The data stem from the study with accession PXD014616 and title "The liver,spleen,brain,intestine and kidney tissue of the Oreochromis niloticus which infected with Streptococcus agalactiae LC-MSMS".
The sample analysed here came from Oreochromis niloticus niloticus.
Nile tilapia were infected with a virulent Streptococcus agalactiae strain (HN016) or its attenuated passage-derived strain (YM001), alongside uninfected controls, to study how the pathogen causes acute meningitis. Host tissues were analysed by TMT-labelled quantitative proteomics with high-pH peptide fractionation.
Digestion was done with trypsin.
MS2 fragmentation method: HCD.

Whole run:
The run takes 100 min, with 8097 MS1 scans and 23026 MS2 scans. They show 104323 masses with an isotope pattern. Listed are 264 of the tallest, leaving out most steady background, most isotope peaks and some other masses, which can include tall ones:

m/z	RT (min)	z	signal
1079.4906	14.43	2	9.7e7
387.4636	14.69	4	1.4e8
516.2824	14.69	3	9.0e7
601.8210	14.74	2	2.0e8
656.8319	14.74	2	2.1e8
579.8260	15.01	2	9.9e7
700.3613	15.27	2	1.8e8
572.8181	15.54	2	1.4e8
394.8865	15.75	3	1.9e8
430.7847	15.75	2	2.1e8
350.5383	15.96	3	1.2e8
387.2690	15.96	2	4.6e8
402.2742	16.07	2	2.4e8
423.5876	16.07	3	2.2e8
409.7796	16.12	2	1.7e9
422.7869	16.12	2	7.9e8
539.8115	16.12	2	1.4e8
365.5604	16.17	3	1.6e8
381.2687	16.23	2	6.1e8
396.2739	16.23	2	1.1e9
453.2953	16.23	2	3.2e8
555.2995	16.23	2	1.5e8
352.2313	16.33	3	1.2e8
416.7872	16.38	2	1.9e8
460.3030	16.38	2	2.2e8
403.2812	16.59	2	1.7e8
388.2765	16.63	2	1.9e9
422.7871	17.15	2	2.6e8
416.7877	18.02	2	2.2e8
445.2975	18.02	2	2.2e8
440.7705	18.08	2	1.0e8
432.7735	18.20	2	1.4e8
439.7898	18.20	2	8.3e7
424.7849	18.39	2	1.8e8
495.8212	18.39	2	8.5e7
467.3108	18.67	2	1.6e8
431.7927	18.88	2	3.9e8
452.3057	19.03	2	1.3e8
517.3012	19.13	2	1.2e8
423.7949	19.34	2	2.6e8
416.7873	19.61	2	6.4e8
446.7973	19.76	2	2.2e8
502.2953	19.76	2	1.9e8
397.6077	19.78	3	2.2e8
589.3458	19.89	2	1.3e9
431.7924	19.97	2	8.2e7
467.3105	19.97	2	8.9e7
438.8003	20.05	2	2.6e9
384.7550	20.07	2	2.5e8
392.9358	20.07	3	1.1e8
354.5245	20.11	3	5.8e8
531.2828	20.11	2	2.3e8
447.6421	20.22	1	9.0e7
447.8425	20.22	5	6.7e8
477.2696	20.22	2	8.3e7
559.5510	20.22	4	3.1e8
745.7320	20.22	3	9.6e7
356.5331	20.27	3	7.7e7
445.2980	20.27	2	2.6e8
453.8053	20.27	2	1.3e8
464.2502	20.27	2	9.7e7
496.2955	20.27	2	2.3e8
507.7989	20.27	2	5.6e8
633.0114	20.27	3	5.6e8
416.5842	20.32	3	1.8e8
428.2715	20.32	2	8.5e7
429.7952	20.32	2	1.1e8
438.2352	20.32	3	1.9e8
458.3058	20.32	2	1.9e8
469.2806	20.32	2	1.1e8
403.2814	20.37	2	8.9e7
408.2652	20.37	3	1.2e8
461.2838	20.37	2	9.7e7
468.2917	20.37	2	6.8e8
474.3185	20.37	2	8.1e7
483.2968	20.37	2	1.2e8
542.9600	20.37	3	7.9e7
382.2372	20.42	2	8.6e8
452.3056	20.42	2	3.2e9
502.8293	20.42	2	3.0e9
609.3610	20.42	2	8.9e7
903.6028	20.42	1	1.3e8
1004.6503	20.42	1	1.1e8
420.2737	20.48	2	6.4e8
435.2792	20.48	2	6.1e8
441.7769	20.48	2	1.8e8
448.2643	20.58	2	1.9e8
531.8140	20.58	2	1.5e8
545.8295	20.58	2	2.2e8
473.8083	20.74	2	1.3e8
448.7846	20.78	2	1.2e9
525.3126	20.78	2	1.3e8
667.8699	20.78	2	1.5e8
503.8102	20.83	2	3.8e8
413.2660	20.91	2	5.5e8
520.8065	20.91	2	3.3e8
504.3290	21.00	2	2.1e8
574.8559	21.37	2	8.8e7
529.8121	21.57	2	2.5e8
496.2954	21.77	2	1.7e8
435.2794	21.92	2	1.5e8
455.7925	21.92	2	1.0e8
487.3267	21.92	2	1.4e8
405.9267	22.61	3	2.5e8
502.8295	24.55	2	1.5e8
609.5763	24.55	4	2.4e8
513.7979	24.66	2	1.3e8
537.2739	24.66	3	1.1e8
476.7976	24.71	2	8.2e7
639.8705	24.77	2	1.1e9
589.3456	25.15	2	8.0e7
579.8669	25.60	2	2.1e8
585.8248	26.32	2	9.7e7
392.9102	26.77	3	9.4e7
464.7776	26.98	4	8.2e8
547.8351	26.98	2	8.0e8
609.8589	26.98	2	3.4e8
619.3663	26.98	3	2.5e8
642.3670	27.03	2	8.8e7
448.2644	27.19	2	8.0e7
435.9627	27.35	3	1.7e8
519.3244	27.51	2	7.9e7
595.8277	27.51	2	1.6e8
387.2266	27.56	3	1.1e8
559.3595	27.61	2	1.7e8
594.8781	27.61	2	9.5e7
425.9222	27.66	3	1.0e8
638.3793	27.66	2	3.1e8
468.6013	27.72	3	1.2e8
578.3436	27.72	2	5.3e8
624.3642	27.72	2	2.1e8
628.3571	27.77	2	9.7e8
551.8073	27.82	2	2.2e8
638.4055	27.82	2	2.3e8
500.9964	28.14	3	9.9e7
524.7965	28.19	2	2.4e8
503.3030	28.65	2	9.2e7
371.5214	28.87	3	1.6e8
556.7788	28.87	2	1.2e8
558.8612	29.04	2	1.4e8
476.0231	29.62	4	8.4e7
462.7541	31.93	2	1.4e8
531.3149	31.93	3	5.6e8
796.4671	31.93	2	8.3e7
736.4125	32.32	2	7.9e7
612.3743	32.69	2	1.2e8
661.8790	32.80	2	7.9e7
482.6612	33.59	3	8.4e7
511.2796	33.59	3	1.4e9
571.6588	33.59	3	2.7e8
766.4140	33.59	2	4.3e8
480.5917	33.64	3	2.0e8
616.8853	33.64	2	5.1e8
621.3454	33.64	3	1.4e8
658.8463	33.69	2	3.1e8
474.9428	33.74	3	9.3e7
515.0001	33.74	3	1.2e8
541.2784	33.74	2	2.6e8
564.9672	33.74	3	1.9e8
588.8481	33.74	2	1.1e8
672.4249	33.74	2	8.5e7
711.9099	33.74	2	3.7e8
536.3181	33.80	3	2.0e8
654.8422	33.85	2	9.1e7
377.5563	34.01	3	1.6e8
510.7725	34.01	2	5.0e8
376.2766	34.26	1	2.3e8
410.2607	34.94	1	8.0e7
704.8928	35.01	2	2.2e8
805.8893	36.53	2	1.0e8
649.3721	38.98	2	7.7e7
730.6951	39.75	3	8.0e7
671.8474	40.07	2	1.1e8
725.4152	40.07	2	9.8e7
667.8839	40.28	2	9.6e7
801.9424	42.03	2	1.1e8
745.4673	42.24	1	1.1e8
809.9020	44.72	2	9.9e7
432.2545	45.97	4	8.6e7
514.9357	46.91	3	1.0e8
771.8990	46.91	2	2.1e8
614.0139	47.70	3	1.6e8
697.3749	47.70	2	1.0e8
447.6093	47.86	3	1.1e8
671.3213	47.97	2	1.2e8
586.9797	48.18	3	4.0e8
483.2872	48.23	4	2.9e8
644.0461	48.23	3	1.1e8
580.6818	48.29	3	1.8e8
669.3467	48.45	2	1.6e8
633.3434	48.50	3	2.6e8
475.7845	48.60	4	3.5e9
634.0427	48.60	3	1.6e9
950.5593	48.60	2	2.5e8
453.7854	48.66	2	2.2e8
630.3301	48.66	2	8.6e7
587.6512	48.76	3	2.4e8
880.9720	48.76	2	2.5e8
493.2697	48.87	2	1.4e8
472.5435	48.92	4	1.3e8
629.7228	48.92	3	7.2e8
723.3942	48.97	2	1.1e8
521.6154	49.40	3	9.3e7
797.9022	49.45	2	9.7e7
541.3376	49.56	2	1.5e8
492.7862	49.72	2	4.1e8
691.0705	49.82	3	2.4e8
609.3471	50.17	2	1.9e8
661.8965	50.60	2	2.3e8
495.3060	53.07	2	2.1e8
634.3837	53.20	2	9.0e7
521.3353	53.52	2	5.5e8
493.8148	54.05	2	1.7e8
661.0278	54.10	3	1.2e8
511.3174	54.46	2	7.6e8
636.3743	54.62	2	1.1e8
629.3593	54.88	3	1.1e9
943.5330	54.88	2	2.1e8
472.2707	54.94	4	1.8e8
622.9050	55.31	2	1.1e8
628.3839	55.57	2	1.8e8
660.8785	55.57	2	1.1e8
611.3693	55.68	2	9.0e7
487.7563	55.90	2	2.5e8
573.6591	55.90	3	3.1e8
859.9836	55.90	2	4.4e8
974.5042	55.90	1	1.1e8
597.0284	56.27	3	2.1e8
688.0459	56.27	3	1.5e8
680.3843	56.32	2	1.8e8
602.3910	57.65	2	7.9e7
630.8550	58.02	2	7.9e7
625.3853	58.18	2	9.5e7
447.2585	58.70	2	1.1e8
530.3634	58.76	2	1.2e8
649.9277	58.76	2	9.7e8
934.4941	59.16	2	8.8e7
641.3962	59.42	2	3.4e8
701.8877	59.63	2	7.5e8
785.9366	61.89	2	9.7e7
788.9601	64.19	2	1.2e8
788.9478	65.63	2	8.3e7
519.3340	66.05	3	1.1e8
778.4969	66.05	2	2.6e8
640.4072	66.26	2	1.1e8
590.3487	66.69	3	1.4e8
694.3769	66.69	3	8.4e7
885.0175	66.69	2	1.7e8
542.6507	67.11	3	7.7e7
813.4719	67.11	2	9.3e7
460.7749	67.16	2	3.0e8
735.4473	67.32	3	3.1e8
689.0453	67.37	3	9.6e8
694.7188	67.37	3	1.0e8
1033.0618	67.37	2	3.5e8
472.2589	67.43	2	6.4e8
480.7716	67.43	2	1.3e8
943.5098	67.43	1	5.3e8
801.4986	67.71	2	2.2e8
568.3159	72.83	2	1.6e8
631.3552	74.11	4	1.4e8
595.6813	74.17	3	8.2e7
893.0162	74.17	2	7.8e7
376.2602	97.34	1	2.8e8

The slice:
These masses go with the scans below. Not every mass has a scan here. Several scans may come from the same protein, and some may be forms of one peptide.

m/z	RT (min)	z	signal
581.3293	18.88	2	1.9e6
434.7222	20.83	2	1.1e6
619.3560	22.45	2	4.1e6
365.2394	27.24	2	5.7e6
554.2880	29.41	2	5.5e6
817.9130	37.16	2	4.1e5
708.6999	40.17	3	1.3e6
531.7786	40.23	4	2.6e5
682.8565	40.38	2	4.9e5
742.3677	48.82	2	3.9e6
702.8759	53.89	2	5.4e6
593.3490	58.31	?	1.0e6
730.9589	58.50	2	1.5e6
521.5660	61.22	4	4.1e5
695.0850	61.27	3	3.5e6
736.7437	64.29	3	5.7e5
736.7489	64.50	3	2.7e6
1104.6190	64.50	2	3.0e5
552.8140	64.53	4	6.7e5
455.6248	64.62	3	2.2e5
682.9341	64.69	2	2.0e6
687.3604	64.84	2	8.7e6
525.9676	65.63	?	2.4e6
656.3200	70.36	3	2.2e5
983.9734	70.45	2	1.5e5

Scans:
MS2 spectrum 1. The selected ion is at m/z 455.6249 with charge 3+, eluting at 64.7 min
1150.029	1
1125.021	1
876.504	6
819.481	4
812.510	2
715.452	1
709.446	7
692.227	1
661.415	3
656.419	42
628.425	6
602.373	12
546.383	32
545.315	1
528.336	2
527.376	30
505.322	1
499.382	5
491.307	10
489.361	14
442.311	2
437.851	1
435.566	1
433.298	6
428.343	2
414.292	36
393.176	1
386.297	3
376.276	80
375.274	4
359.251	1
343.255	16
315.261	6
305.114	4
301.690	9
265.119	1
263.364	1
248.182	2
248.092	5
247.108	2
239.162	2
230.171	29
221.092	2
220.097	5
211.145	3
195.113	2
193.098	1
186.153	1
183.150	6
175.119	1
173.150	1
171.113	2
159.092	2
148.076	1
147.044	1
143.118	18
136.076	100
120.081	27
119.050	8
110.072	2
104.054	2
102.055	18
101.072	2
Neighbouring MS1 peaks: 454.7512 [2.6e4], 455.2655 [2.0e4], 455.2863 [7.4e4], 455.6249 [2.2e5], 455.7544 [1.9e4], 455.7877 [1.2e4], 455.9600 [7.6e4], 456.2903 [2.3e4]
Best candidate: (+229.16)-LALEYGIK(+229.16) (prob. 99%)
Source protein: small monomeric GTPase (RAB8A, I3KQI8)
Identified fragments:
| m/z | ion |
|---|---|
| 376.276 | y1 |
| 489.361 | y2 |
| 546.383 | y3 |
| 709.446 | y4 |
| 343.255 | b1 |
| 414.292 | b2 |
| 527.376 | b3 |
| 656.419 | b4 |
| 819.481 | b5 |
| 876.504 | b6 |
| 359.251 | y1-NH3 |
| 315.261 | a1 |
| 386.297 | a2 |
| 499.382 | a3 |
| 628.425 | a4 |
| 143.118 | GI-CO internal |
| 171.113 | GI internal |
| 193.098 | YG-CO internal |
| 221.092 | YG internal |
| 102.055 | immonium E |
| 136.076 | immonium Y |
| 230.171 | whole tag |

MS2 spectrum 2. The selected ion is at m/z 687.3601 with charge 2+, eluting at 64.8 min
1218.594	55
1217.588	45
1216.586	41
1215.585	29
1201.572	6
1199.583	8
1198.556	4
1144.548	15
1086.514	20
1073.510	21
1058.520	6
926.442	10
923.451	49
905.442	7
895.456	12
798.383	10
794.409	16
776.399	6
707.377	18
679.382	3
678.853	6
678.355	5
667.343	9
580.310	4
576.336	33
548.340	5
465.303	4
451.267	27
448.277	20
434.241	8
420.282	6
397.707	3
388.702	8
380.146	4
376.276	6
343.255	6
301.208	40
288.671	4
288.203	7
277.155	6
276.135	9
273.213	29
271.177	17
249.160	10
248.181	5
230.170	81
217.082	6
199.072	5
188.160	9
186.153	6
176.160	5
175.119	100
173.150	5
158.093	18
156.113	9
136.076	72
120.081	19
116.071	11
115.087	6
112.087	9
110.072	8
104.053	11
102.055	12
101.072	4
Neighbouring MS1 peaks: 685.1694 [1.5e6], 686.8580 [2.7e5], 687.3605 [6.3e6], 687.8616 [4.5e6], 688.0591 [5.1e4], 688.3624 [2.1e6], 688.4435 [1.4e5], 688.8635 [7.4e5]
Best candidate: (+229.16)-AFQMSEYLR (prob. 99%)
Source protein: Profilin (pfn2, A0A669DVI7)
Identified fragments:
| m/z | ion |
|---|---|
| 175.119 | y1 |
| 288.203 | y2 |
| 451.267 | y3 |
| 580.310 | y4 |
| 667.343 | y5 |
| 798.383 | y6 |
| 926.442 | y7 |
| 1073.510 | y8 |
| 301.208 | b1 |
| 448.277 | b2 |
| 576.336 | b3 |
| 707.377 | b4 |
| 794.409 | b5 |
| 923.451 | b6 |
| 1086.514 | b7 |
| 158.093 | y1-NH3 |
| 271.177 | y2-NH3 |
| 434.241 | y3-NH3 |
| 776.399 | b5-H2O |
| 905.442 | b6-H2O |
| 273.213 | a1 |
| 420.282 | a2 |
| 548.340 | a3 |
| 679.382 | a4 |
| 895.456 | a6 |
| 1058.520 | a7 |
| 678.355 | p-H2O++ |
| 199.072 | SE-H2O internal |
| 217.082 | SE internal |
| 249.160 | YL-CO internal |
| 276.135 | FQ internal |
| 277.155 | YL internal |
| 380.146 | SEY internal |
| 101.072 | immonium Q |
| 102.055 | immonium E |
| 104.053 | immonium M |
| 112.087 | immonium R-NH3 |
| 120.081 | immonium F |
| 136.076 | immonium Y |
| 230.170 | whole tag |
| 678.853 | p-H2O++ isotope |

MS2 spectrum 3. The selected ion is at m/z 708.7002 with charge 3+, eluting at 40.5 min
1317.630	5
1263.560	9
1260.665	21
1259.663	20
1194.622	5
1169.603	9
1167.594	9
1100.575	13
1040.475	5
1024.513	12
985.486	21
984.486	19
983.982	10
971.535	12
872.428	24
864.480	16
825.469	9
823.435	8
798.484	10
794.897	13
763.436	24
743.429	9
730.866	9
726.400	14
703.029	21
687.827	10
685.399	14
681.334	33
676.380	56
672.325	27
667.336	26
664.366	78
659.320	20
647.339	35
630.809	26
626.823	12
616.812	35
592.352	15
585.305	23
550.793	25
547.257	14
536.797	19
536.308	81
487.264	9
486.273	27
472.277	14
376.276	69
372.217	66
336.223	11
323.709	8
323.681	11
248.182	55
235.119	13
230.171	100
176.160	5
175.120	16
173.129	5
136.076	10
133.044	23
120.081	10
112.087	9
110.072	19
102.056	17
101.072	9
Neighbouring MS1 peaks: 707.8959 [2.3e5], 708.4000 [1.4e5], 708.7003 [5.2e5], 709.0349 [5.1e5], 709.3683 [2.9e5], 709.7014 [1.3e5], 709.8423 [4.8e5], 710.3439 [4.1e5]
Best candidate: (+229.16)-LREDVEEC(+57.02)TVQC(+57.02)K(+229.16) (prob. 99%)
Source protein: Elastin microfibril interfacer 1a (emilin1a, I3IYD9)
Identified fragments:
| m/z | ion |
|---|---|
| 376.276 | y1 |
| 536.308 | y2 |
| 664.366 | y3 |
| 763.436 | y4 |
| 864.480 | y5 |
| 1024.513 | y6 |
| 743.429 | b4 |
| 372.217 | b4++ |
| 971.535 | b6 |
| 486.273 | b6++ |
| 1100.575 | b7 |
| 550.793 | b7++ |
| 630.809 | b8++ |
| 681.334 | b9++ |
| 730.866 | b10++ |
| 794.897 | b11++ |
| 647.339 | y3-NH3 |
| 726.400 | b4-NH3 |
| 825.469 | b5-NH3 |
| 672.325 | b9-H2O++ |
| 703.029 | p-NH3+++ |
| 101.072 | immonium Q |
| 102.056 | immonium E |
| 112.087 | immonium R-NH3 |
| 133.044 | immonium C(cam) |
| 230.171 | whole tag |

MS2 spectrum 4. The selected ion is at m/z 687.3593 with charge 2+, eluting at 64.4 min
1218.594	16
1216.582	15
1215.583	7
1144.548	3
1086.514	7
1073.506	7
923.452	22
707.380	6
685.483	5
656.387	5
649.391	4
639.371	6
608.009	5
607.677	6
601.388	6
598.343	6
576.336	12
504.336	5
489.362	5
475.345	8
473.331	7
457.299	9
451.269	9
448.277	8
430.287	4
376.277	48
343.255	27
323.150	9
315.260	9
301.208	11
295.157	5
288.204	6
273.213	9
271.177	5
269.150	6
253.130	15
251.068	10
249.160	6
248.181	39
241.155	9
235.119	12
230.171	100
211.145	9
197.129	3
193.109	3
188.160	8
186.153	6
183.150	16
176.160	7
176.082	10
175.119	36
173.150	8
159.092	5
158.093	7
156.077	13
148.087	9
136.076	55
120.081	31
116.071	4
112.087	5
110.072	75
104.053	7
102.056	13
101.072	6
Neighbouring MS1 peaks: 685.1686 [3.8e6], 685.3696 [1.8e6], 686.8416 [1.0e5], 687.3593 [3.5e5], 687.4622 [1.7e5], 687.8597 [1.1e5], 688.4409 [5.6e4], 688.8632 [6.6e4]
Same precursor as scan 2 and at about the same time. Shared peaks include scan 2's b3, b4, b6, b7, y1, y2, y3 and y8.
Best candidate: (+229.16)-AFQMSEYLR (prob. 99%)
Source protein: Profilin (pfn2, A0A669DVI7)
Identified fragments:
| m/z | ion |
|---|---|
| 175.119 | y1 |
| 288.204 | y2 |
| 451.269 | y3 |
| 1073.506 | y8 |
| 301.208 | b1 |
| 448.277 | b2 |
| 576.336 | b3 |
| 707.380 | b4 |
| 923.452 | b6 |
| 1086.514 | b7 |
| 158.093 | y1-NH3 |
| 271.177 | y2-NH3 |
| 273.213 | a1 |
| 101.072 | immonium Q |
| 102.056 | immonium E |
| 104.053 | immonium M |
| 112.087 | immonium R-NH3 |
| 120.081 | immonium F |
| 136.076 | immonium Y |
| 230.171 | whole tag |

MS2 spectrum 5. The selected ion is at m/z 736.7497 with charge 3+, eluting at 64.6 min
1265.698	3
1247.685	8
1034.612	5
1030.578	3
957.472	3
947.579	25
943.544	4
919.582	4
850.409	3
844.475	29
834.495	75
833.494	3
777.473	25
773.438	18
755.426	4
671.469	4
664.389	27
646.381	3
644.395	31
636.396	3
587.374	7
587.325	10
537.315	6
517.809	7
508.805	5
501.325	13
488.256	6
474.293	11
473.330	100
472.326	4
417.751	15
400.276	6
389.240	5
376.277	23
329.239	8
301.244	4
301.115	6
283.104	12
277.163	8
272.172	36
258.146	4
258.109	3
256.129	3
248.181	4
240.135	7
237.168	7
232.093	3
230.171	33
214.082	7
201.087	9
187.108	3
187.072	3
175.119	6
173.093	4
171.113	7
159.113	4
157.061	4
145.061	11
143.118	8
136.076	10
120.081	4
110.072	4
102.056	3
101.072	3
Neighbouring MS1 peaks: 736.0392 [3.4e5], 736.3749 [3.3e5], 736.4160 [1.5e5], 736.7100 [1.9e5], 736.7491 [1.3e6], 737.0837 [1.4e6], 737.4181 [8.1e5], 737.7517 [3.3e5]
Best candidate: (+229.16)-VATYLGISGSSVAEGNPK(+229.16) (prob. 99%)
Source protein: Thymopoietin b (tmpob, A0A669CIM1)
Identified fragments:
| m/z | ion |
|---|---|
| 376.277 | y1 |
| 473.330 | y2 |
| 237.168 | y2++ |
| 587.374 | y3 |
| 644.395 | y4 |
| 773.438 | y5 |
| 844.475 | y6 |
| 943.544 | y7 |
| 1030.578 | y8 |
| 329.239 | b1 |
| 400.276 | b2 |
| 501.325 | b3 |
| 664.389 | b4 |
| 777.473 | b5 |
| 834.495 | b6 |
| 947.579 | b7 |
| 1034.612 | b8 |
| 1265.698 | b11 |
| 755.426 | y5-H2O |
| 646.381 | b4-H2O |
| 1247.685 | b11-H2O |
| 301.244 | a1 |
| 636.396 | a4 |
| 919.582 | a7 |
| 143.118 | LG-CO internal |
| 145.061 | SG internal |
| 159.113 | SV-CO internal |
| 171.113 | LG internal |
| 173.093 | AT internal |
| 187.072 | EG internal |
| 187.108 | SV internal |
| 201.087 | AE internal |
| 214.082 | SGS-H2O internal |
| 232.093 | SGS internal |
| 240.135 | GIS-H2O internal |
| 258.109 | AEG internal |
| 258.146 | GIS internal |
| 283.104 | EGN-H2O internal |
| 301.115 | EGN internal |
| 102.056 | immonium E |
| 136.076 | immonium Y |
| 230.171 | whole tag |

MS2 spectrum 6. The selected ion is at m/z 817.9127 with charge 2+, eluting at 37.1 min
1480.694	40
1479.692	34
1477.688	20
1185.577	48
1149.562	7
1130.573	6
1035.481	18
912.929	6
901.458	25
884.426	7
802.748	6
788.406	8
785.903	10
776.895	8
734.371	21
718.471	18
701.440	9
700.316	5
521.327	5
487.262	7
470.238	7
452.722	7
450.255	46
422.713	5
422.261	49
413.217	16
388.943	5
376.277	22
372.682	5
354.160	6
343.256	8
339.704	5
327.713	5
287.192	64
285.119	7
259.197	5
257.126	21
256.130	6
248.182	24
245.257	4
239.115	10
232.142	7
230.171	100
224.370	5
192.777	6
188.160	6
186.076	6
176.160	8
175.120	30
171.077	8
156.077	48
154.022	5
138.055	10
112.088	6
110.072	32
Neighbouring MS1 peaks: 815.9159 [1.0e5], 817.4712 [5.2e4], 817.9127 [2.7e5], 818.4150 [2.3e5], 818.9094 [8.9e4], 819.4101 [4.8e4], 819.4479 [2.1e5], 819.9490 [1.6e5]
Best candidate: no peptide assigned

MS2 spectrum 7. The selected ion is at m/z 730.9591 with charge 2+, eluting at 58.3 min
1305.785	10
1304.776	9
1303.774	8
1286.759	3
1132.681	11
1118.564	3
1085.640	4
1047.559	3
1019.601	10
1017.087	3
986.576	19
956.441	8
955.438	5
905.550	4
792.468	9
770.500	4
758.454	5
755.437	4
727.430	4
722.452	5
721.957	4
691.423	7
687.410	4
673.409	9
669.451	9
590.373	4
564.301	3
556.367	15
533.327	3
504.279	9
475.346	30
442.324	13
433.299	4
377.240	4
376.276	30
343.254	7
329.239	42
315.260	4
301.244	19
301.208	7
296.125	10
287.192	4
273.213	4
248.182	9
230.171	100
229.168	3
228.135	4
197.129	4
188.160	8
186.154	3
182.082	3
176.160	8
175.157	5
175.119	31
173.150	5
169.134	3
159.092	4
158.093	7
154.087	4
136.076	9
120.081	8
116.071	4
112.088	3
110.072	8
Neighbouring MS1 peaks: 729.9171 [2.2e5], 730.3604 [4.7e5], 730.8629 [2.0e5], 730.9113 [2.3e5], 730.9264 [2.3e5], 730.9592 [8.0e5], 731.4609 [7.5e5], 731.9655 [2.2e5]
Best candidate: (+229.16)-VINLTTDVK(+229.16) (prob. 99%)
Source protein: Elastin microfibril interfacer 1a (emilin1a, I3IYD9)
Identified fragments:
| m/z | ion |
|---|---|
| 376.276 | y1 |
| 475.346 | y2 |
| 590.373 | y3 |
| 691.423 | y4 |
| 792.468 | y5 |
| 905.550 | y6 |
| 1019.601 | y7 |
| 1132.681 | y8 |
| 329.239 | b1 |
| 442.324 | b2 |
| 556.367 | b3 |
| 669.451 | b4 |
| 770.500 | b5 |
| 986.576 | b7 |
| 1085.640 | b8 |
| 673.409 | y4-H2O |
| 301.244 | a1 |
| 721.957 | p-H2O++ |
| 722.452 | p-NH3++ |
| 228.135 | IN internal |
| 230.171 | whole tag |

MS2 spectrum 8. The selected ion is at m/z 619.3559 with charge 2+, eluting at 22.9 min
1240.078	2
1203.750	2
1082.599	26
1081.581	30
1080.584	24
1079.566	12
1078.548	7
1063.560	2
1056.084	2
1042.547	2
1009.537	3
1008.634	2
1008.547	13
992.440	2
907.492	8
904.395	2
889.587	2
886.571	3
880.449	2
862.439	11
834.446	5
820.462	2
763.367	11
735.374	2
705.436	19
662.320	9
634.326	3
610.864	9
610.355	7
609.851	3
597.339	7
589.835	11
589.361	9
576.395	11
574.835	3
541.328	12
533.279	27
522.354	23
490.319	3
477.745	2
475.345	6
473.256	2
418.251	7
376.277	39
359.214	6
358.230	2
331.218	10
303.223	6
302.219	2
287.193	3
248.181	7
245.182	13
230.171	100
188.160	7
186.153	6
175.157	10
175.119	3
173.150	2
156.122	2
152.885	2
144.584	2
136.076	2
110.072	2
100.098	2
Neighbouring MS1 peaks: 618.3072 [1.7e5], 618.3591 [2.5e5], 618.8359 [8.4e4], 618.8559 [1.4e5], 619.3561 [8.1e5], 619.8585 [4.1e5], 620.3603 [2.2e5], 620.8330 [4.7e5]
Best candidate: (+229.16)-TSDETVK(+229.16) (prob. 99%)
Source protein: Elastin microfibril interfacer 1a (emilin1a, I3IYD9)
Identified fragments:
| m/z | ion |
|---|---|
| 376.277 | y1 |
| 475.345 | y2 |
| 576.395 | y3 |
| 705.436 | y4 |
| 820.462 | y5 |
| 907.492 | y6 |
| 331.218 | b1 |
| 418.251 | b2 |
| 533.279 | b3 |
| 662.320 | b4 |
| 763.367 | b5 |
| 862.439 | b6 |
| 303.223 | a1 |
| 634.326 | a4 |
| 735.374 | a5 |
| 834.446 | a6 |
| 610.355 | p-H2O++ |
| 230.171 | whole tag |

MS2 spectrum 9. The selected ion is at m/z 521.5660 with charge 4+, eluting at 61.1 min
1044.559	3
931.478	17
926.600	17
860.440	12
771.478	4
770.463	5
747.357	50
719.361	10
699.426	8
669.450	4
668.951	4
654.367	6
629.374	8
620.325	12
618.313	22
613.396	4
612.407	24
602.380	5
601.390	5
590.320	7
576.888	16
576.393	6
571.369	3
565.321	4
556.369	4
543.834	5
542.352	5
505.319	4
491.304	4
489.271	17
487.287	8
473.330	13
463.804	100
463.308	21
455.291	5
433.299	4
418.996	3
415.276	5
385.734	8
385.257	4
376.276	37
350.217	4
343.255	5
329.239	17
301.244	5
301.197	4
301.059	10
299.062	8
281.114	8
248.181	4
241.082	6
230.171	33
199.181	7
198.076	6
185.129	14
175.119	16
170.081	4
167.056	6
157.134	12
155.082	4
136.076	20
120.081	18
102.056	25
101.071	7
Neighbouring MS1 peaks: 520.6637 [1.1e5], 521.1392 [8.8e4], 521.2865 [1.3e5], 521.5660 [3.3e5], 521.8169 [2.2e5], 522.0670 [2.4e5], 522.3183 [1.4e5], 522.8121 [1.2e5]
Best candidate: (+229.16)-VC(+57.02)EEIAIIPSK(+229.16)PLR (prob. 99%)
Source protein: Small ribosomal subunit protein eS17 (LOC100699764, A0A669ETL5)
Identified fragments:
| m/z | ion |
|---|---|
| 175.119 | y1 |
| 385.257 | y3 |
| 415.276 | y5++ |
| 926.600 | y6 |
| 463.804 | y6++ |
| 576.888 | y8++ |
| 612.407 | y9++ |
| 668.951 | y10++ |
| 329.239 | b1 |
| 489.271 | b2 |
| 618.313 | b3 |
| 747.357 | b4 |
| 860.440 | b5 |
| 931.478 | b6 |
| 1044.559 | b7 |
| 455.291 | y6-NH3++ |
| 301.244 | a1 |
| 590.320 | a3 |
| 719.361 | a4 |
| 157.134 | IA-CO internal |
| 185.129 | IA internal |
| 542.352 | PSK(+229.16) internal |
| 102.056 | immonium E |
| 230.171 | whole tag |
| 669.450 | y10++ isotope |

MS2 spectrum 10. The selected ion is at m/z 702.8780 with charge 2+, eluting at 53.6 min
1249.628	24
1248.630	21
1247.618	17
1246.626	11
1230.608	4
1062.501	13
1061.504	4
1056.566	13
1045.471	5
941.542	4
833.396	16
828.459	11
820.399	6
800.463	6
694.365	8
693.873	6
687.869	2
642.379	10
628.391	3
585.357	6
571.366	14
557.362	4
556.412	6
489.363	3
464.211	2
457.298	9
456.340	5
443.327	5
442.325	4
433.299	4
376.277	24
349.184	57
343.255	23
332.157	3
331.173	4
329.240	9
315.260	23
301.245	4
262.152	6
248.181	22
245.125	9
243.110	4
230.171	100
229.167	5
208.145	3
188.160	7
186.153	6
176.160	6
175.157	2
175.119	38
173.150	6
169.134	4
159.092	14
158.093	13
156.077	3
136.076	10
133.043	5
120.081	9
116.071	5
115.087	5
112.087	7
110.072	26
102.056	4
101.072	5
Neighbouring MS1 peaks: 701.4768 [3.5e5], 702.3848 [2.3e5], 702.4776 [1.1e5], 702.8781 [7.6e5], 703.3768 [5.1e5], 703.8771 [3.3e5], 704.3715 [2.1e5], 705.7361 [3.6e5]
Best candidate: (+229.16)-INQGWLDSSR (prob. 99%)
Source protein: FERM domain containing kindlin 2 (FERMT2, A0A669E9J3)
Identified fragments:
| m/z | ion |
|---|---|
| 175.119 | y1 |
| 262.152 | y2 |
| 349.184 | y3 |
| 464.211 | y4 |
| 820.399 | y7 |
| 1062.501 | y9 |
| 343.255 | b1 |
| 457.298 | b2 |
| 585.357 | b3 |
| 642.379 | b4 |
| 828.459 | b5 |
| 941.542 | b6 |
| 1056.566 | b7 |
| 158.093 | y1-NH3 |
| 245.125 | y2-NH3 |
| 331.173 | y3-H2O |
| 332.157 | y3-NH3 |
| 1045.471 | y9-NH3 |
| 315.260 | a1 |
| 557.362 | a3 |
| 800.463 | a5 |
| 693.873 | p-H2O++ |
| 694.365 | p-NH3++ |
| 243.110 | NQ internal |
| 101.072 | immonium Q |
| 112.087 | immonium R-NH3 |
| 159.092 | immonium W |
| 230.171 | whole tag |

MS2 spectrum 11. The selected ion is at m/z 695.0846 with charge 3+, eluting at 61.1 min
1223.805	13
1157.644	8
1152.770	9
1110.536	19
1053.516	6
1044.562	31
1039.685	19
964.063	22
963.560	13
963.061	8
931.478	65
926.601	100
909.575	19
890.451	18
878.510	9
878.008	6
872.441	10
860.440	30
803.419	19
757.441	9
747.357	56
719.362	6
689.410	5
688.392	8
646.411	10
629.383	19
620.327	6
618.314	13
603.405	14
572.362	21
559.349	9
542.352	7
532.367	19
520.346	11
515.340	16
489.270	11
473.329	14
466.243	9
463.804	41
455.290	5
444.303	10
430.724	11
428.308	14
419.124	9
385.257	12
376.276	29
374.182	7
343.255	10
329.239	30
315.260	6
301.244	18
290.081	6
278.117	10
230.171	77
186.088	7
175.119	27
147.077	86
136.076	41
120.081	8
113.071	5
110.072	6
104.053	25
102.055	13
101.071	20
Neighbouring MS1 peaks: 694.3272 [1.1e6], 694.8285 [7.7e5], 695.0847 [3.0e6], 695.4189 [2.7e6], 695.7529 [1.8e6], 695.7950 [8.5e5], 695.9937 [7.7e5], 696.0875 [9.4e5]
The same neutral mass as scan 9, in a different charge state and at about the same time. Shared peaks include scan 9's b4, b5, b6, b7, y1, y3, y6 and y6++.
Best candidate: (+229.16)-VC(+57.02)EEIAIIPSK(+229.16)PLR (prob. 99%)
Source protein: Small ribosomal subunit protein eS17 (LOC100699764, A0A669ETL5)
Identified fragments:
| m/z | ion |
|---|---|
| 175.119 | y1 |
| 385.257 | y3 |
| 926.601 | y6 |
| 463.804 | y6++ |
| 1039.685 | y7 |
| 520.346 | y7++ |
| 1152.770 | y8 |
| 1223.805 | y9 |
| 878.008 | y13++ |
| 329.239 | b1 |
| 489.270 | b2 |
| 618.314 | b3 |
| 747.357 | b4 |
| 860.440 | b5 |
| 931.478 | b6 |
| 1044.562 | b7 |
| 1157.644 | b8 |
| 909.575 | y6-NH3 |
| 455.290 | y6-NH3++ |
| 603.405 | y9-H2O++ |
| 301.244 | a1 |
| 719.362 | a4 |
| 689.410 | p-NH3+++ |
| 290.081 | C(+57.02)E internal |
| 419.124 | C(+57.02)EE internal |
| 542.352 | PSK(+229.16) internal |
| 102.055 | immonium E |
| 230.171 | whole tag |
| 878.510 | y13++ isotope |

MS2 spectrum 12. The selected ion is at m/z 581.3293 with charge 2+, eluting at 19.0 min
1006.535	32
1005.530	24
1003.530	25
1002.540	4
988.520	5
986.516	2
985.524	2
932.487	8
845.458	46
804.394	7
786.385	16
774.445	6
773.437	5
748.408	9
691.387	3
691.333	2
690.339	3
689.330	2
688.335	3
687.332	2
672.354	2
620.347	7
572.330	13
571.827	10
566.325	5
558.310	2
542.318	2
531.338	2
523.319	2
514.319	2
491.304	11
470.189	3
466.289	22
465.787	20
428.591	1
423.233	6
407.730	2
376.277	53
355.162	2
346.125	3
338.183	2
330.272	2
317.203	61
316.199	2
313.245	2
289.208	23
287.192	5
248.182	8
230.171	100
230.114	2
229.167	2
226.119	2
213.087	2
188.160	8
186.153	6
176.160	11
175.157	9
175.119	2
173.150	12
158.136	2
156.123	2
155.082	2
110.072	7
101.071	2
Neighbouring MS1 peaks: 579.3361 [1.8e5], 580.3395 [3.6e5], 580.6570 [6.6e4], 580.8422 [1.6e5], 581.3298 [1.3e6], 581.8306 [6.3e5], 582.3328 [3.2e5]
Best candidate: (+229.16)-SPGAEDK(+229.16) (prob. 99%)
Source protein: DnaJ heat shock protein family (Hsp40) member B1b (dnajb1b, A0A669EYR2)
Identified fragments:
| m/z | ion |
|---|---|
| 376.277 | y1 |
| 491.304 | y2 |
| 620.347 | y3 |
| 691.387 | y4 |
| 748.408 | y5 |
| 845.458 | y6 |
| 423.233 | y6++ |
| 317.203 | b1 |
| 542.318 | b4 |
| 786.385 | b6 |
| 289.208 | a1 |
| 514.319 | a4 |
| 572.330 | p-H2O++ |
| 226.119 | PGA internal |
| 355.162 | PGAE internal |
| 470.189 | PGAED internal |
| 230.171 | whole tag |

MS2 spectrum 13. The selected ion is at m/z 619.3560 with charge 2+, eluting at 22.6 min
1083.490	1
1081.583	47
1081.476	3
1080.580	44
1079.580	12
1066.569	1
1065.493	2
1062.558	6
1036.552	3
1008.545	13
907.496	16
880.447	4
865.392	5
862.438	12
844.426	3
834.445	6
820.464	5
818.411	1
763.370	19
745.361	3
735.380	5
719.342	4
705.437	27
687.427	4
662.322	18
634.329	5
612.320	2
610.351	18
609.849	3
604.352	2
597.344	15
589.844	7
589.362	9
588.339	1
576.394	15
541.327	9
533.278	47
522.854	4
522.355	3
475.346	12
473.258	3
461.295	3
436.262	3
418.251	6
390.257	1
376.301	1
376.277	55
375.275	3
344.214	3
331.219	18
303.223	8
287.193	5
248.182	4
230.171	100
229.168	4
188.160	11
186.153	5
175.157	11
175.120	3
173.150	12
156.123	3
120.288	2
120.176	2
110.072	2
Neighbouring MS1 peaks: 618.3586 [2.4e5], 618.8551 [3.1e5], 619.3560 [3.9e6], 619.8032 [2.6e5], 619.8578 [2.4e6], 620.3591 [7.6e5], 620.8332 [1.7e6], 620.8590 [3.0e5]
Same precursor as scan 8 and at about the same time. Recurring here: scan 8's b5, b6, y1, y2, y3, y4, y5 and y6.
Best candidate: (+229.16)-TSDETVK(+229.16) (prob. 99%)
Source protein: Elastin microfibril interfacer 1a (emilin1a, I3IYD9)
Identified fragments:
| m/z | ion |
|---|---|
| 376.277 | y1 |
| 475.346 | y2 |
| 576.394 | y3 |
| 705.437 | y4 |
| 820.464 | y5 |
| 907.496 | y6 |
| 331.219 | b1 |
| 418.251 | b2 |
| 533.278 | b3 |
| 662.322 | b4 |
| 763.370 | b5 |
| 862.438 | b6 |
| 687.427 | y4-H2O |
| 344.214 | y4-H2O++ |
| 745.361 | b5-H2O |
| 844.426 | b6-H2O |
| 303.223 | a1 |
| 390.257 | a2 |
| 634.329 | a4 |
| 834.445 | a6 |
| 610.351 | p-H2O++ |
| 230.171 | whole tag |

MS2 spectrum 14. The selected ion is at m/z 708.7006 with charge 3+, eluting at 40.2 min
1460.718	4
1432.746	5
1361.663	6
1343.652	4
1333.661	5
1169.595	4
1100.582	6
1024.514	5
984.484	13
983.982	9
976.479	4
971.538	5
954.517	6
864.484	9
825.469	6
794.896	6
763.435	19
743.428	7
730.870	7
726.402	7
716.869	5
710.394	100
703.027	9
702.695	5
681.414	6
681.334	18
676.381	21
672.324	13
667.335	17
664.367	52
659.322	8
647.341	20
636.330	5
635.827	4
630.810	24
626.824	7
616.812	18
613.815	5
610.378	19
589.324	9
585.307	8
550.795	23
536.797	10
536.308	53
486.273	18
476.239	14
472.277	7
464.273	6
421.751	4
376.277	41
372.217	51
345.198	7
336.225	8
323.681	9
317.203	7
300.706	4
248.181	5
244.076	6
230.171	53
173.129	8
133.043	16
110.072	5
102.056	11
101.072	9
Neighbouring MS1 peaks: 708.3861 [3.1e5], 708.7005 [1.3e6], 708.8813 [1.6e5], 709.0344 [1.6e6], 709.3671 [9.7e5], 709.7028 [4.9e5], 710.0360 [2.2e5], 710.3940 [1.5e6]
Same precursor as scan 3 and at about the same time. The peaks in common include that scan's b10++, b11++, y1, y2, y3, y4, y5 and y6.
Best candidate: (+229.16)-LREDVEEC(+57.02)TVQC(+57.02)K(+229.16) (prob. 99%)
Source protein: Elastin microfibril interfacer 1a (emilin1a, I3IYD9)
Identified fragments:
| m/z | ion |
|---|---|
| 376.277 | y1 |
| 536.308 | y2 |
| 664.367 | y3 |
| 763.435 | y4 |
| 864.484 | y5 |
| 1024.514 | y6 |
| 743.428 | b4 |
| 372.217 | b4++ |
| 421.751 | b5++ |
| 971.538 | b6 |
| 486.273 | b6++ |
| 1100.582 | b7 |
| 550.795 | b7++ |
| 630.810 | b8++ |
| 1361.663 | b9 |
| 681.334 | b9++ |
| 1460.718 | b10 |
| 730.870 | b10++ |
| 794.896 | b11++ |
| 647.341 | y3-NH3 |
| 726.402 | b4-NH3 |
| 825.469 | b5-NH3 |
| 954.517 | b6-NH3 |
| 1343.652 | b9-H2O |
| 672.324 | b9-H2O++ |
| 1333.661 | a9 |
| 702.695 | p-H2O+++ |
| 703.027 | p-NH3+++ |
| 101.072 | immonium Q |
| 102.056 | immonium E |
| 133.043 | immonium C(cam) |
| 230.171 | whole tag |

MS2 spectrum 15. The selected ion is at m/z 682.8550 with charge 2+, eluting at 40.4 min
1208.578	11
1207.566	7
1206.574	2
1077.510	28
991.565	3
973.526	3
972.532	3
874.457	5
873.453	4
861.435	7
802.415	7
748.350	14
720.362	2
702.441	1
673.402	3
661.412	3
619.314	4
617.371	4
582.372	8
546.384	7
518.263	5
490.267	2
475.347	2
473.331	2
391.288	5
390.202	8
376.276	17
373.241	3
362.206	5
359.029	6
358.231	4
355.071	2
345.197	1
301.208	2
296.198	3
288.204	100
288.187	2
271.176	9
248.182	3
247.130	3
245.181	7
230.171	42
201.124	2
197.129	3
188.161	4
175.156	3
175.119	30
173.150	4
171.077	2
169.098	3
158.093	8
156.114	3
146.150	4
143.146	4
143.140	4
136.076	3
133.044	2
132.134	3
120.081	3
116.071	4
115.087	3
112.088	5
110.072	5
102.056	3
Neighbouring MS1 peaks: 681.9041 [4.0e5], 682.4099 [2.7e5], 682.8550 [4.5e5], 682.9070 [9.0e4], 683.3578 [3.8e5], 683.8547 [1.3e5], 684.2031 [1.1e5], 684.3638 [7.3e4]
Best candidate: (+229.16)-C(+57.02)QTELTDLR (prob. 99%)
Source protein: Elastin microfibril interfacer 1a (emilin1a, I3IYD9)
Identified fragments:
| m/z | ion |
|---|---|
| 175.119 | y1 |
| 288.204 | y2 |
| 390.202 | b1 |
| 518.263 | b2 |
| 619.314 | b3 |
| 748.350 | b4 |
| 861.435 | b5 |
| 1077.510 | b7 |
| 158.093 | y1-NH3 |
| 271.176 | y2-NH3 |
| 362.206 | a1 |
| 490.267 | a2 |
| 720.362 | a4 |
| 102.056 | immonium E |
| 112.088 | immonium R-NH3 |
| 133.044 | immonium C(cam) |
| 230.171 | whole tag |

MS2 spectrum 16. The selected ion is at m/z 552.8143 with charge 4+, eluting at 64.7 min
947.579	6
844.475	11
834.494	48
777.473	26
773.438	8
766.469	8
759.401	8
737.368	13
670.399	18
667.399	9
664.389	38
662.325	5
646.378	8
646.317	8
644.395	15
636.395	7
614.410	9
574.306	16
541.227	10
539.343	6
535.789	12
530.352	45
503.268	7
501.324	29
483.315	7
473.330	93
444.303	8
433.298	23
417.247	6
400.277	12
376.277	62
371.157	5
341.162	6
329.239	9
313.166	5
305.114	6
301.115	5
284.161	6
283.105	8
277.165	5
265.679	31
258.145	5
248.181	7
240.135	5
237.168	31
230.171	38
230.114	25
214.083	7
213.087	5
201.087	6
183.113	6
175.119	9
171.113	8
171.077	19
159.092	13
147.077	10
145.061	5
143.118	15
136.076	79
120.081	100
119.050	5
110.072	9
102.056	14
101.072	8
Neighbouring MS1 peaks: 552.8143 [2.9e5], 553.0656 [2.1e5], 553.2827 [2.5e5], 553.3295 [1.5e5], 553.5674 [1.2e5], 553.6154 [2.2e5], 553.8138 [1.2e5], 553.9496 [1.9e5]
The same neutral mass as scan 5, at another charge and at about the same time. The peaks in common include that scan's b6, b7, y1, y2, y2++, y4, y5 and y6.
Best candidate: (+229.16)-VATYLGISGSSVAEGNPK(+229.16) (prob. 95%)
Source protein: Thymopoietin b (tmpob, A0A669CIM1)
Identified fragments:
| m/z | ion |
|---|---|
| 376.277 | y1 |
| 473.330 | y2 |
| 237.168 | y2++ |
| 644.395 | y4 |
| 773.438 | y5 |
| 844.475 | y6 |
| 329.239 | b1 |
| 400.277 | b2 |
| 501.324 | b3 |
| 664.389 | b4 |
| 777.473 | b5 |
| 834.494 | b6 |
| 947.579 | b7 |
| 483.315 | b3-H2O |
| 646.378 | b4-H2O |
| 636.395 | a4 |
| 143.118 | LG-CO internal |
| 145.061 | SG internal |
| 171.113 | LG internal |
| 201.087 | AE internal |
| 240.135 | GIS-H2O internal |
| 258.145 | GIS internal |
| 283.105 | EGN-H2O internal |
| 301.115 | EGN internal |
| 102.056 | immonium E |
| 136.076 | immonium Y |
| 230.171 | whole tag |

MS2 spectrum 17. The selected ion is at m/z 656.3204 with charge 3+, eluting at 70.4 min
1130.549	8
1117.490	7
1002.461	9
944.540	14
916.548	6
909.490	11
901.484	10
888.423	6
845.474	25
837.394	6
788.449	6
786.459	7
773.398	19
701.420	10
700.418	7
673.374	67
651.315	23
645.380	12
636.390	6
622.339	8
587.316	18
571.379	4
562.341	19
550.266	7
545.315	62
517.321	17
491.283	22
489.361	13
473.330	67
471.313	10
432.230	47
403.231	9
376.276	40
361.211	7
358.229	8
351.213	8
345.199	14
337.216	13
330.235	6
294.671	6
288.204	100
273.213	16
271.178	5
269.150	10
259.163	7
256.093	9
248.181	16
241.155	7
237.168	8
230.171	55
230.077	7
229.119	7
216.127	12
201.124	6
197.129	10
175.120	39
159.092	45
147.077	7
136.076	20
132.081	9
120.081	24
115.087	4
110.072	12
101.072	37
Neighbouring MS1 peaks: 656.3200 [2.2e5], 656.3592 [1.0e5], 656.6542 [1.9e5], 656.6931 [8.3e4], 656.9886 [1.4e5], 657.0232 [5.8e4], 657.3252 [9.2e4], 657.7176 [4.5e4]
Best candidate: (+229.16)-DSLQIDNDWTM(+15.99)DIR (prob. 99%)
Source protein: Profilin (pfn2, A0A669DVI7)
Identified fragments:
| m/z | ion |
|---|---|
| 175.120 | y1 |
| 288.204 | y2 |
| 403.231 | y3 |
| 550.266 | y4 |
| 651.315 | y5 |
| 837.394 | y6 |
| 345.199 | b1 |
| 432.230 | b2 |
| 545.315 | b3 |
| 673.374 | b4 |
| 786.459 | b5 |
| 901.484 | b6 |
| 1130.549 | b8 |
| 271.178 | y2-NH3 |
| 587.316 | y5-CH4SO |
| 773.398 | y6-CH4SO |
| 888.423 | y7-CH4SO |
| 1002.461 | y8-CH4SO |
| 1117.490 | y9-CH4SO |
| 517.321 | a3 |
| 645.380 | a4 |
| 201.124 | SL internal |
| 229.119 | ID internal |
| 230.077 | DN internal |
| 101.072 | immonium Q |
| 159.092 | immonium W |
| 230.171 | whole tag |

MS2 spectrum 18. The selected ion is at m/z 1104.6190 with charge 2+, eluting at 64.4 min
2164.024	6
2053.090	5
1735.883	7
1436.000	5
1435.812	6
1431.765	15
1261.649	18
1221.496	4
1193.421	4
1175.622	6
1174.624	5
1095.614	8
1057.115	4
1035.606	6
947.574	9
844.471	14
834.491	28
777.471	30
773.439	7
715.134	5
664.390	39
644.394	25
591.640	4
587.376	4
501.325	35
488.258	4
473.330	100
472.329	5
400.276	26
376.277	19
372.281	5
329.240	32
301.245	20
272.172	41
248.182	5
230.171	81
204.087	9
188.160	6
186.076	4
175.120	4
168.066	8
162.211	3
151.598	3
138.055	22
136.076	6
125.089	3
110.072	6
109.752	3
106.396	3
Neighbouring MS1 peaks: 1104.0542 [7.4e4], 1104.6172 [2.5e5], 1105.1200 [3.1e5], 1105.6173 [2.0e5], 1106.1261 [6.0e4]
The same neutral mass as scan 5, at another charge and at about the same time. Shared peaks include scan 5's b6, b7, y1, y2, y3, y4, y5 and y6.
Best candidate: (+229.16)-VATYLGISGSSVAEGNPK(+229.16) (prob. 99%)
Source protein: Thymopoietin b (tmpob, A0A669CIM1)
Identified fragments:
| m/z | ion |
|---|---|
| 376.277 | y1 |
| 473.330 | y2 |
| 587.376 | y3 |
| 644.394 | y4 |
| 773.439 | y5 |
| 844.471 | y6 |
| 1174.624 | y10 |
| 1261.649 | y11 |
| 1431.765 | y13 |
| 329.240 | b1 |
| 400.276 | b2 |
| 501.325 | b3 |
| 664.390 | b4 |
| 777.471 | b5 |
| 834.491 | b6 |
| 947.574 | b7 |
| 1435.812 | b13 |
| 1735.883 | b16 |
| 301.245 | a1 |
| 372.281 | a2 |
| 1095.614 | p-H2O++ |
| 136.076 | immonium Y |
| 230.171 | whole tag |
| 1175.622 | y10 isotope |

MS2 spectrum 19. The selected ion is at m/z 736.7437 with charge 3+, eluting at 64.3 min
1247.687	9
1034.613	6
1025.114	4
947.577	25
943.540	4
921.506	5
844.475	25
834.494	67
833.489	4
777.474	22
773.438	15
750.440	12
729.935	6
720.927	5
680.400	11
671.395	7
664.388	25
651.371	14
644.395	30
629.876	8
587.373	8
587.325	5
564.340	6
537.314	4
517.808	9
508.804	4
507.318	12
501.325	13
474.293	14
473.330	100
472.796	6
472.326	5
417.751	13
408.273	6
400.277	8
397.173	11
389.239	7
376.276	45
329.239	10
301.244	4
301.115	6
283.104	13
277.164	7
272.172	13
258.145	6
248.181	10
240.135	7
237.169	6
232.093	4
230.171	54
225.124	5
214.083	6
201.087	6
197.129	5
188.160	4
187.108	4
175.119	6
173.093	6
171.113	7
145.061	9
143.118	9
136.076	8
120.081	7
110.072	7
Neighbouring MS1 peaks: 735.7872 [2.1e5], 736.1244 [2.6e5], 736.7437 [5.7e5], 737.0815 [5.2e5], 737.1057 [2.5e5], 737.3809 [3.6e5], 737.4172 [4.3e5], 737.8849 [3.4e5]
Same neutral mass as scan 18, in a different charge state and at about the same time. Shared peaks include that scan's b6, b7, y1, y2, y3, y4, y5 and y6.
Best candidate: (+229.16)-VATYLGISGSSVAEGNPK(+229.16) (prob. 90%)
Source protein: Thymopoietin b (tmpob, A0A669CIM1)
Identified fragments:
| m/z | ion |
|---|---|
| 376.276 | y1 |
| 473.330 | y2 |
| 237.169 | y2++ |
| 587.373 | y3 |
| 644.395 | y4 |
| 773.438 | y5 |
| 844.475 | y6 |
| 943.540 | y7 |
| 329.239 | b1 |
| 400.277 | b2 |
| 501.325 | b3 |
| 664.388 | b4 |
| 777.474 | b5 |
| 834.494 | b6 |
| 947.577 | b7 |
| 1034.613 | b8 |
| 1247.687 | b11-H2O |
| 301.244 | a1 |
| 143.118 | LG-CO internal |
| 145.061 | SG internal |
| 171.113 | LG internal |
| 173.093 | AT internal |
| 187.108 | SV internal |
| 201.087 | AE internal |
| 214.083 | SGS-H2O internal |
| 232.093 | SGS internal |
| 240.135 | GIS-H2O internal |
| 258.145 | GIS internal |
| 283.104 | EGN-H2O internal |
| 301.115 | EGN internal |
| 136.076 | immonium Y |
| 230.171 | whole tag |

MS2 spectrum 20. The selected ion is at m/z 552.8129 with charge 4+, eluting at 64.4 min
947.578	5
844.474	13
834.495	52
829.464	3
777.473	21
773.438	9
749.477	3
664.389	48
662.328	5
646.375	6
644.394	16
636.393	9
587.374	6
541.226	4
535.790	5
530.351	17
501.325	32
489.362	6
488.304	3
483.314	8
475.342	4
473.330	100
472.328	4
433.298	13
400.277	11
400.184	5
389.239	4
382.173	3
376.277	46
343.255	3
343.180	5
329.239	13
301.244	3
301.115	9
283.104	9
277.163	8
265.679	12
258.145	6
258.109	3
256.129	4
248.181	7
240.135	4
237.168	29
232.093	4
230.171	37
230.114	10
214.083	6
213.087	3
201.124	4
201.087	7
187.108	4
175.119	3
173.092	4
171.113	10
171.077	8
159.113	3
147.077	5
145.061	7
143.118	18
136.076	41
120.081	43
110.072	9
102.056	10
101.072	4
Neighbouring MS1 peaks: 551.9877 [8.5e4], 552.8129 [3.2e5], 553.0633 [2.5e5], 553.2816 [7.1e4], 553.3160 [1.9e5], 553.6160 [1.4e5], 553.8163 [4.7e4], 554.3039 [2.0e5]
Same neutral mass as scan 18, in a different charge state and at about the same time. Recurring here: scan 18's b6, b7, y1, y2, y3, y4, y5 and y6.
Best candidate: (+229.16)-VATYLGISGSSVAEGNPK(+229.16) (prob. 99%)
Source protein: Thymopoietin b (tmpob, A0A669CIM1)
Identified fragments:
| m/z | ion |
|---|---|
| 376.277 | y1 |
| 473.330 | y2 |
| 237.168 | y2++ |
| 587.374 | y3 |
| 644.394 | y4 |
| 773.438 | y5 |
| 844.474 | y6 |
| 329.239 | b1 |
| 400.277 | b2 |
| 501.325 | b3 |
| 664.389 | b4 |
| 777.473 | b5 |
| 834.495 | b6 |
| 947.578 | b7 |
| 483.314 | b3-H2O |
| 646.375 | b4-H2O |
| 301.244 | a1 |
| 636.393 | a4 |
| 749.477 | a5 |
| 143.118 | LG-CO internal |
| 145.061 | SG internal |
| 159.113 | SV-CO internal |
| 171.113 | LG internal |
| 173.092 | AT internal |
| 187.108 | SV internal |
| 201.087 | AE internal |
| 201.124 | IS internal |
| 214.083 | SGS-H2O internal |
| 232.093 | SGS internal |
| 240.135 | GIS-H2O internal |
| 258.109 | AEG internal |
| 258.145 | GIS internal |
| 283.104 | EGN-H2O internal |
| 301.115 | EGN internal |
| 102.056 | immonium E |
| 136.076 | immonium Y |
| 230.171 | whole tag |

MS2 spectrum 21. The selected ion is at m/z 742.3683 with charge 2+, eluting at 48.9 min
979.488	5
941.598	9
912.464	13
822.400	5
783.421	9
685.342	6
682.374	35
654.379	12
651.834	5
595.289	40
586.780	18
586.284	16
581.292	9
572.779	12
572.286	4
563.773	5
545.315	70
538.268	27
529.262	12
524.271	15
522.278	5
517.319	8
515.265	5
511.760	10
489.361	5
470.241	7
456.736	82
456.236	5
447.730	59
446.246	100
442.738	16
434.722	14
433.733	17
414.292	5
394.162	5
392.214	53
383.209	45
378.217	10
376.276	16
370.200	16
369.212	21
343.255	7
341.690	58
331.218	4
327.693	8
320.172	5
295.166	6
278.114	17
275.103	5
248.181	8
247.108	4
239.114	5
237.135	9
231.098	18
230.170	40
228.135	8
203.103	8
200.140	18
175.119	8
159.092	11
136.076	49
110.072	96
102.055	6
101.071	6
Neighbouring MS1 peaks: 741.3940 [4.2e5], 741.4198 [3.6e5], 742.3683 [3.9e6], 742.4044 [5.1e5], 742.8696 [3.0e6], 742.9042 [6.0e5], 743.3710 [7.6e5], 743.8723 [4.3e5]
Best candidate: (+229.16)-TDVHTEYNLY (prob. 99%)
Source protein: Thymopoietin b (tmpob, A0A669CIM1)
Identified fragments:
| m/z | ion |
|---|---|
| 295.166 | y2 |
| 331.218 | b1 |
| 446.246 | b2 |
| 545.315 | b3 |
| 682.374 | b4 |
| 783.421 | b5 |
| 392.214 | b5++ |
| 912.464 | b6 |
| 456.736 | b6++ |
| 538.268 | b7++ |
| 595.289 | b8++ |
| 651.834 | b9++ |
| 383.209 | b5-H2O++ |
| 447.730 | b6-H2O++ |
| 529.262 | b7-H2O++ |
| 586.284 | b8-H2O++ |
| 586.780 | b8-NH3++ |
| 517.319 | a3 |
| 654.379 | a4 |
| 200.140 | NL-CO internal |
| 203.103 | TE-CO internal |
| 228.135 | NL internal |
| 231.098 | TE internal |
| 237.135 | VH internal |
| 239.114 | HT internal |
| 278.114 | YN internal |
| 394.162 | TEY internal |
| 102.055 | immonium E |
| 110.072 | immonium H |
| 136.076 | immonium Y |
| 230.170 | whole tag |

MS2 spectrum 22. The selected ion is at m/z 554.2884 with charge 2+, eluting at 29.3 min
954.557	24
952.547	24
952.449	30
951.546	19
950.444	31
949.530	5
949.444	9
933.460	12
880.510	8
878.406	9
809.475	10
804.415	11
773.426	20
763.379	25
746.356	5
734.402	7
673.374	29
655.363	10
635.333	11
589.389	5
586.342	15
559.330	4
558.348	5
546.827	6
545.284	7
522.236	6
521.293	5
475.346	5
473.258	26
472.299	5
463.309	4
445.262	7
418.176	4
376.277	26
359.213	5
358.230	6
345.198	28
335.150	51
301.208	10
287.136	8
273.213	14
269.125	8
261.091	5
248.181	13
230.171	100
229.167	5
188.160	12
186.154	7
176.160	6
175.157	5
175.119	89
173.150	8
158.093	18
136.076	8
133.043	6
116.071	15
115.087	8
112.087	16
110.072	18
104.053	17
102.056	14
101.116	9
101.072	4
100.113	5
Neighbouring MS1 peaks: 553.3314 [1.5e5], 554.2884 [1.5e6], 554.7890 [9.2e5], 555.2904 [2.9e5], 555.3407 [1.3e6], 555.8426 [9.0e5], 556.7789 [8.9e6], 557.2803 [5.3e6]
Best candidate: (+229.16)-DQLSMER (prob. 99%)
Source protein: phosphatidylinositol-3,4,5-trisphosphate 5-phosphatase (INPP5D, A0A669BJK9)
Identified fragments:
| m/z | ion |
|---|---|
| 175.119 | y1 |
| 522.236 | y4 |
| 763.379 | y6 |
| 345.198 | b1 |
| 473.258 | b2 |
| 586.342 | b3 |
| 673.374 | b4 |
| 804.415 | b5 |
| 933.460 | b6 |
| 158.093 | y1-NH3 |
| 287.136 | y2-NH3 |
| 418.176 | y3-NH3 |
| 746.356 | y6-NH3 |
| 655.363 | b4-H2O |
| 445.262 | a2 |
| 558.348 | a3 |
| 545.284 | p-H2O++ |
| 101.072 | immonium Q |
| 102.056 | immonium E |
| 104.053 | immonium M |
| 112.087 | immonium R-NH3 |
| 230.171 | whole tag |

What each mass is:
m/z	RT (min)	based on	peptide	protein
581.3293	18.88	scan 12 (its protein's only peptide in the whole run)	(+229.16)-SPGAEDK(+229.16)	dnajb1b (rests on one peptide)
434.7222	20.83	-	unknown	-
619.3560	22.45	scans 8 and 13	(+229.16)-TSDETVK(+229.16)	emilin1a
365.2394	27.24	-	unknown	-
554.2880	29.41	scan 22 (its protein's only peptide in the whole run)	(+229.16)-DQLSMER	INPP5D (rests on one peptide)
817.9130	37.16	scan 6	unknown	-
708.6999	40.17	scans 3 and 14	(+229.16)-LREDVEEC(+57.02)TVQC(+57.02)K(+229.16)	emilin1a
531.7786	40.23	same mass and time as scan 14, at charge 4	(+229.16)-LREDVEEC(+57.02)TVQC(+57.02)K(+229.16)	emilin1a
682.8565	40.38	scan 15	(+229.16)-C(+57.02)QTELTDLR	emilin1a
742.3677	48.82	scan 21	(+229.16)-TDVHTEYNLY	tmpob
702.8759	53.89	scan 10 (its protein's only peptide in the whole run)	(+229.16)-INQGWLDSSR	FERMT2 (rests on one peptide)
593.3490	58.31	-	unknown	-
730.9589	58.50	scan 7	(+229.16)-VINLTTDVK(+229.16)	emilin1a
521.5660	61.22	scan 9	(+229.16)-VC(+57.02)EEIAIIPSK(+229.16)PLR	Small ribosomal subunit protein eS17 (A0A669ETL5)
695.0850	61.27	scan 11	(+229.16)-VC(+57.02)EEIAIIPSK(+229.16)PLR	Small ribosomal subunit protein eS17 (A0A669ETL5)
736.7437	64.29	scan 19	(+229.16)-VATYLGISGSSVAEGNPK(+229.16)	tmpob
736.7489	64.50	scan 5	(+229.16)-VATYLGISGSSVAEGNPK(+229.16)	tmpob
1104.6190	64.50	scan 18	(+229.16)-VATYLGISGSSVAEGNPK(+229.16)	tmpob
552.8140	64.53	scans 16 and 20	(+229.16)-VATYLGISGSSVAEGNPK(+229.16)	tmpob
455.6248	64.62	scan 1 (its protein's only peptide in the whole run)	(+229.16)-LALEYGIK(+229.16)	RAB8A (rests on one peptide)
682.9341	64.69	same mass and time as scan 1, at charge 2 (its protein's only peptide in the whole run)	(+229.16)-LALEYGIK(+229.16)	RAB8A (rests on one peptide)
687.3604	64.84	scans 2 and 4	(+229.16)-AFQMSEYLR	pfn2
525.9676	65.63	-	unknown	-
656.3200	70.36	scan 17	(+229.16)-DSLQIDNDWTM(+15.99)DIR	pfn2
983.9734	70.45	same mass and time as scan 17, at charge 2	(+229.16)-DSLQIDNDWTM(+15.99)DIR	pfn2

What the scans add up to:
- Scans 2, 4 and 17: 2 peptides of Profilin (pfn2, A0A669DVI7). These scans cover residues 75-88 and 127-135 of its 139 residues.
- Scans 3, 7, 8, 13, 14 and 15: 4 peptides of Elastin microfibril interfacer 1a (emilin1a, I3IYD9). These scans cover residues 471-477, 511-519, 573-581 and 605-617 of its 1023 residues.
- Scans 5, 16, 18, 19, 20 and 21: 2 peptides of Thymopoietin b (tmpob, A0A669CIM1). These scans cover residues 267-276 and 348-365 of its 365 residues.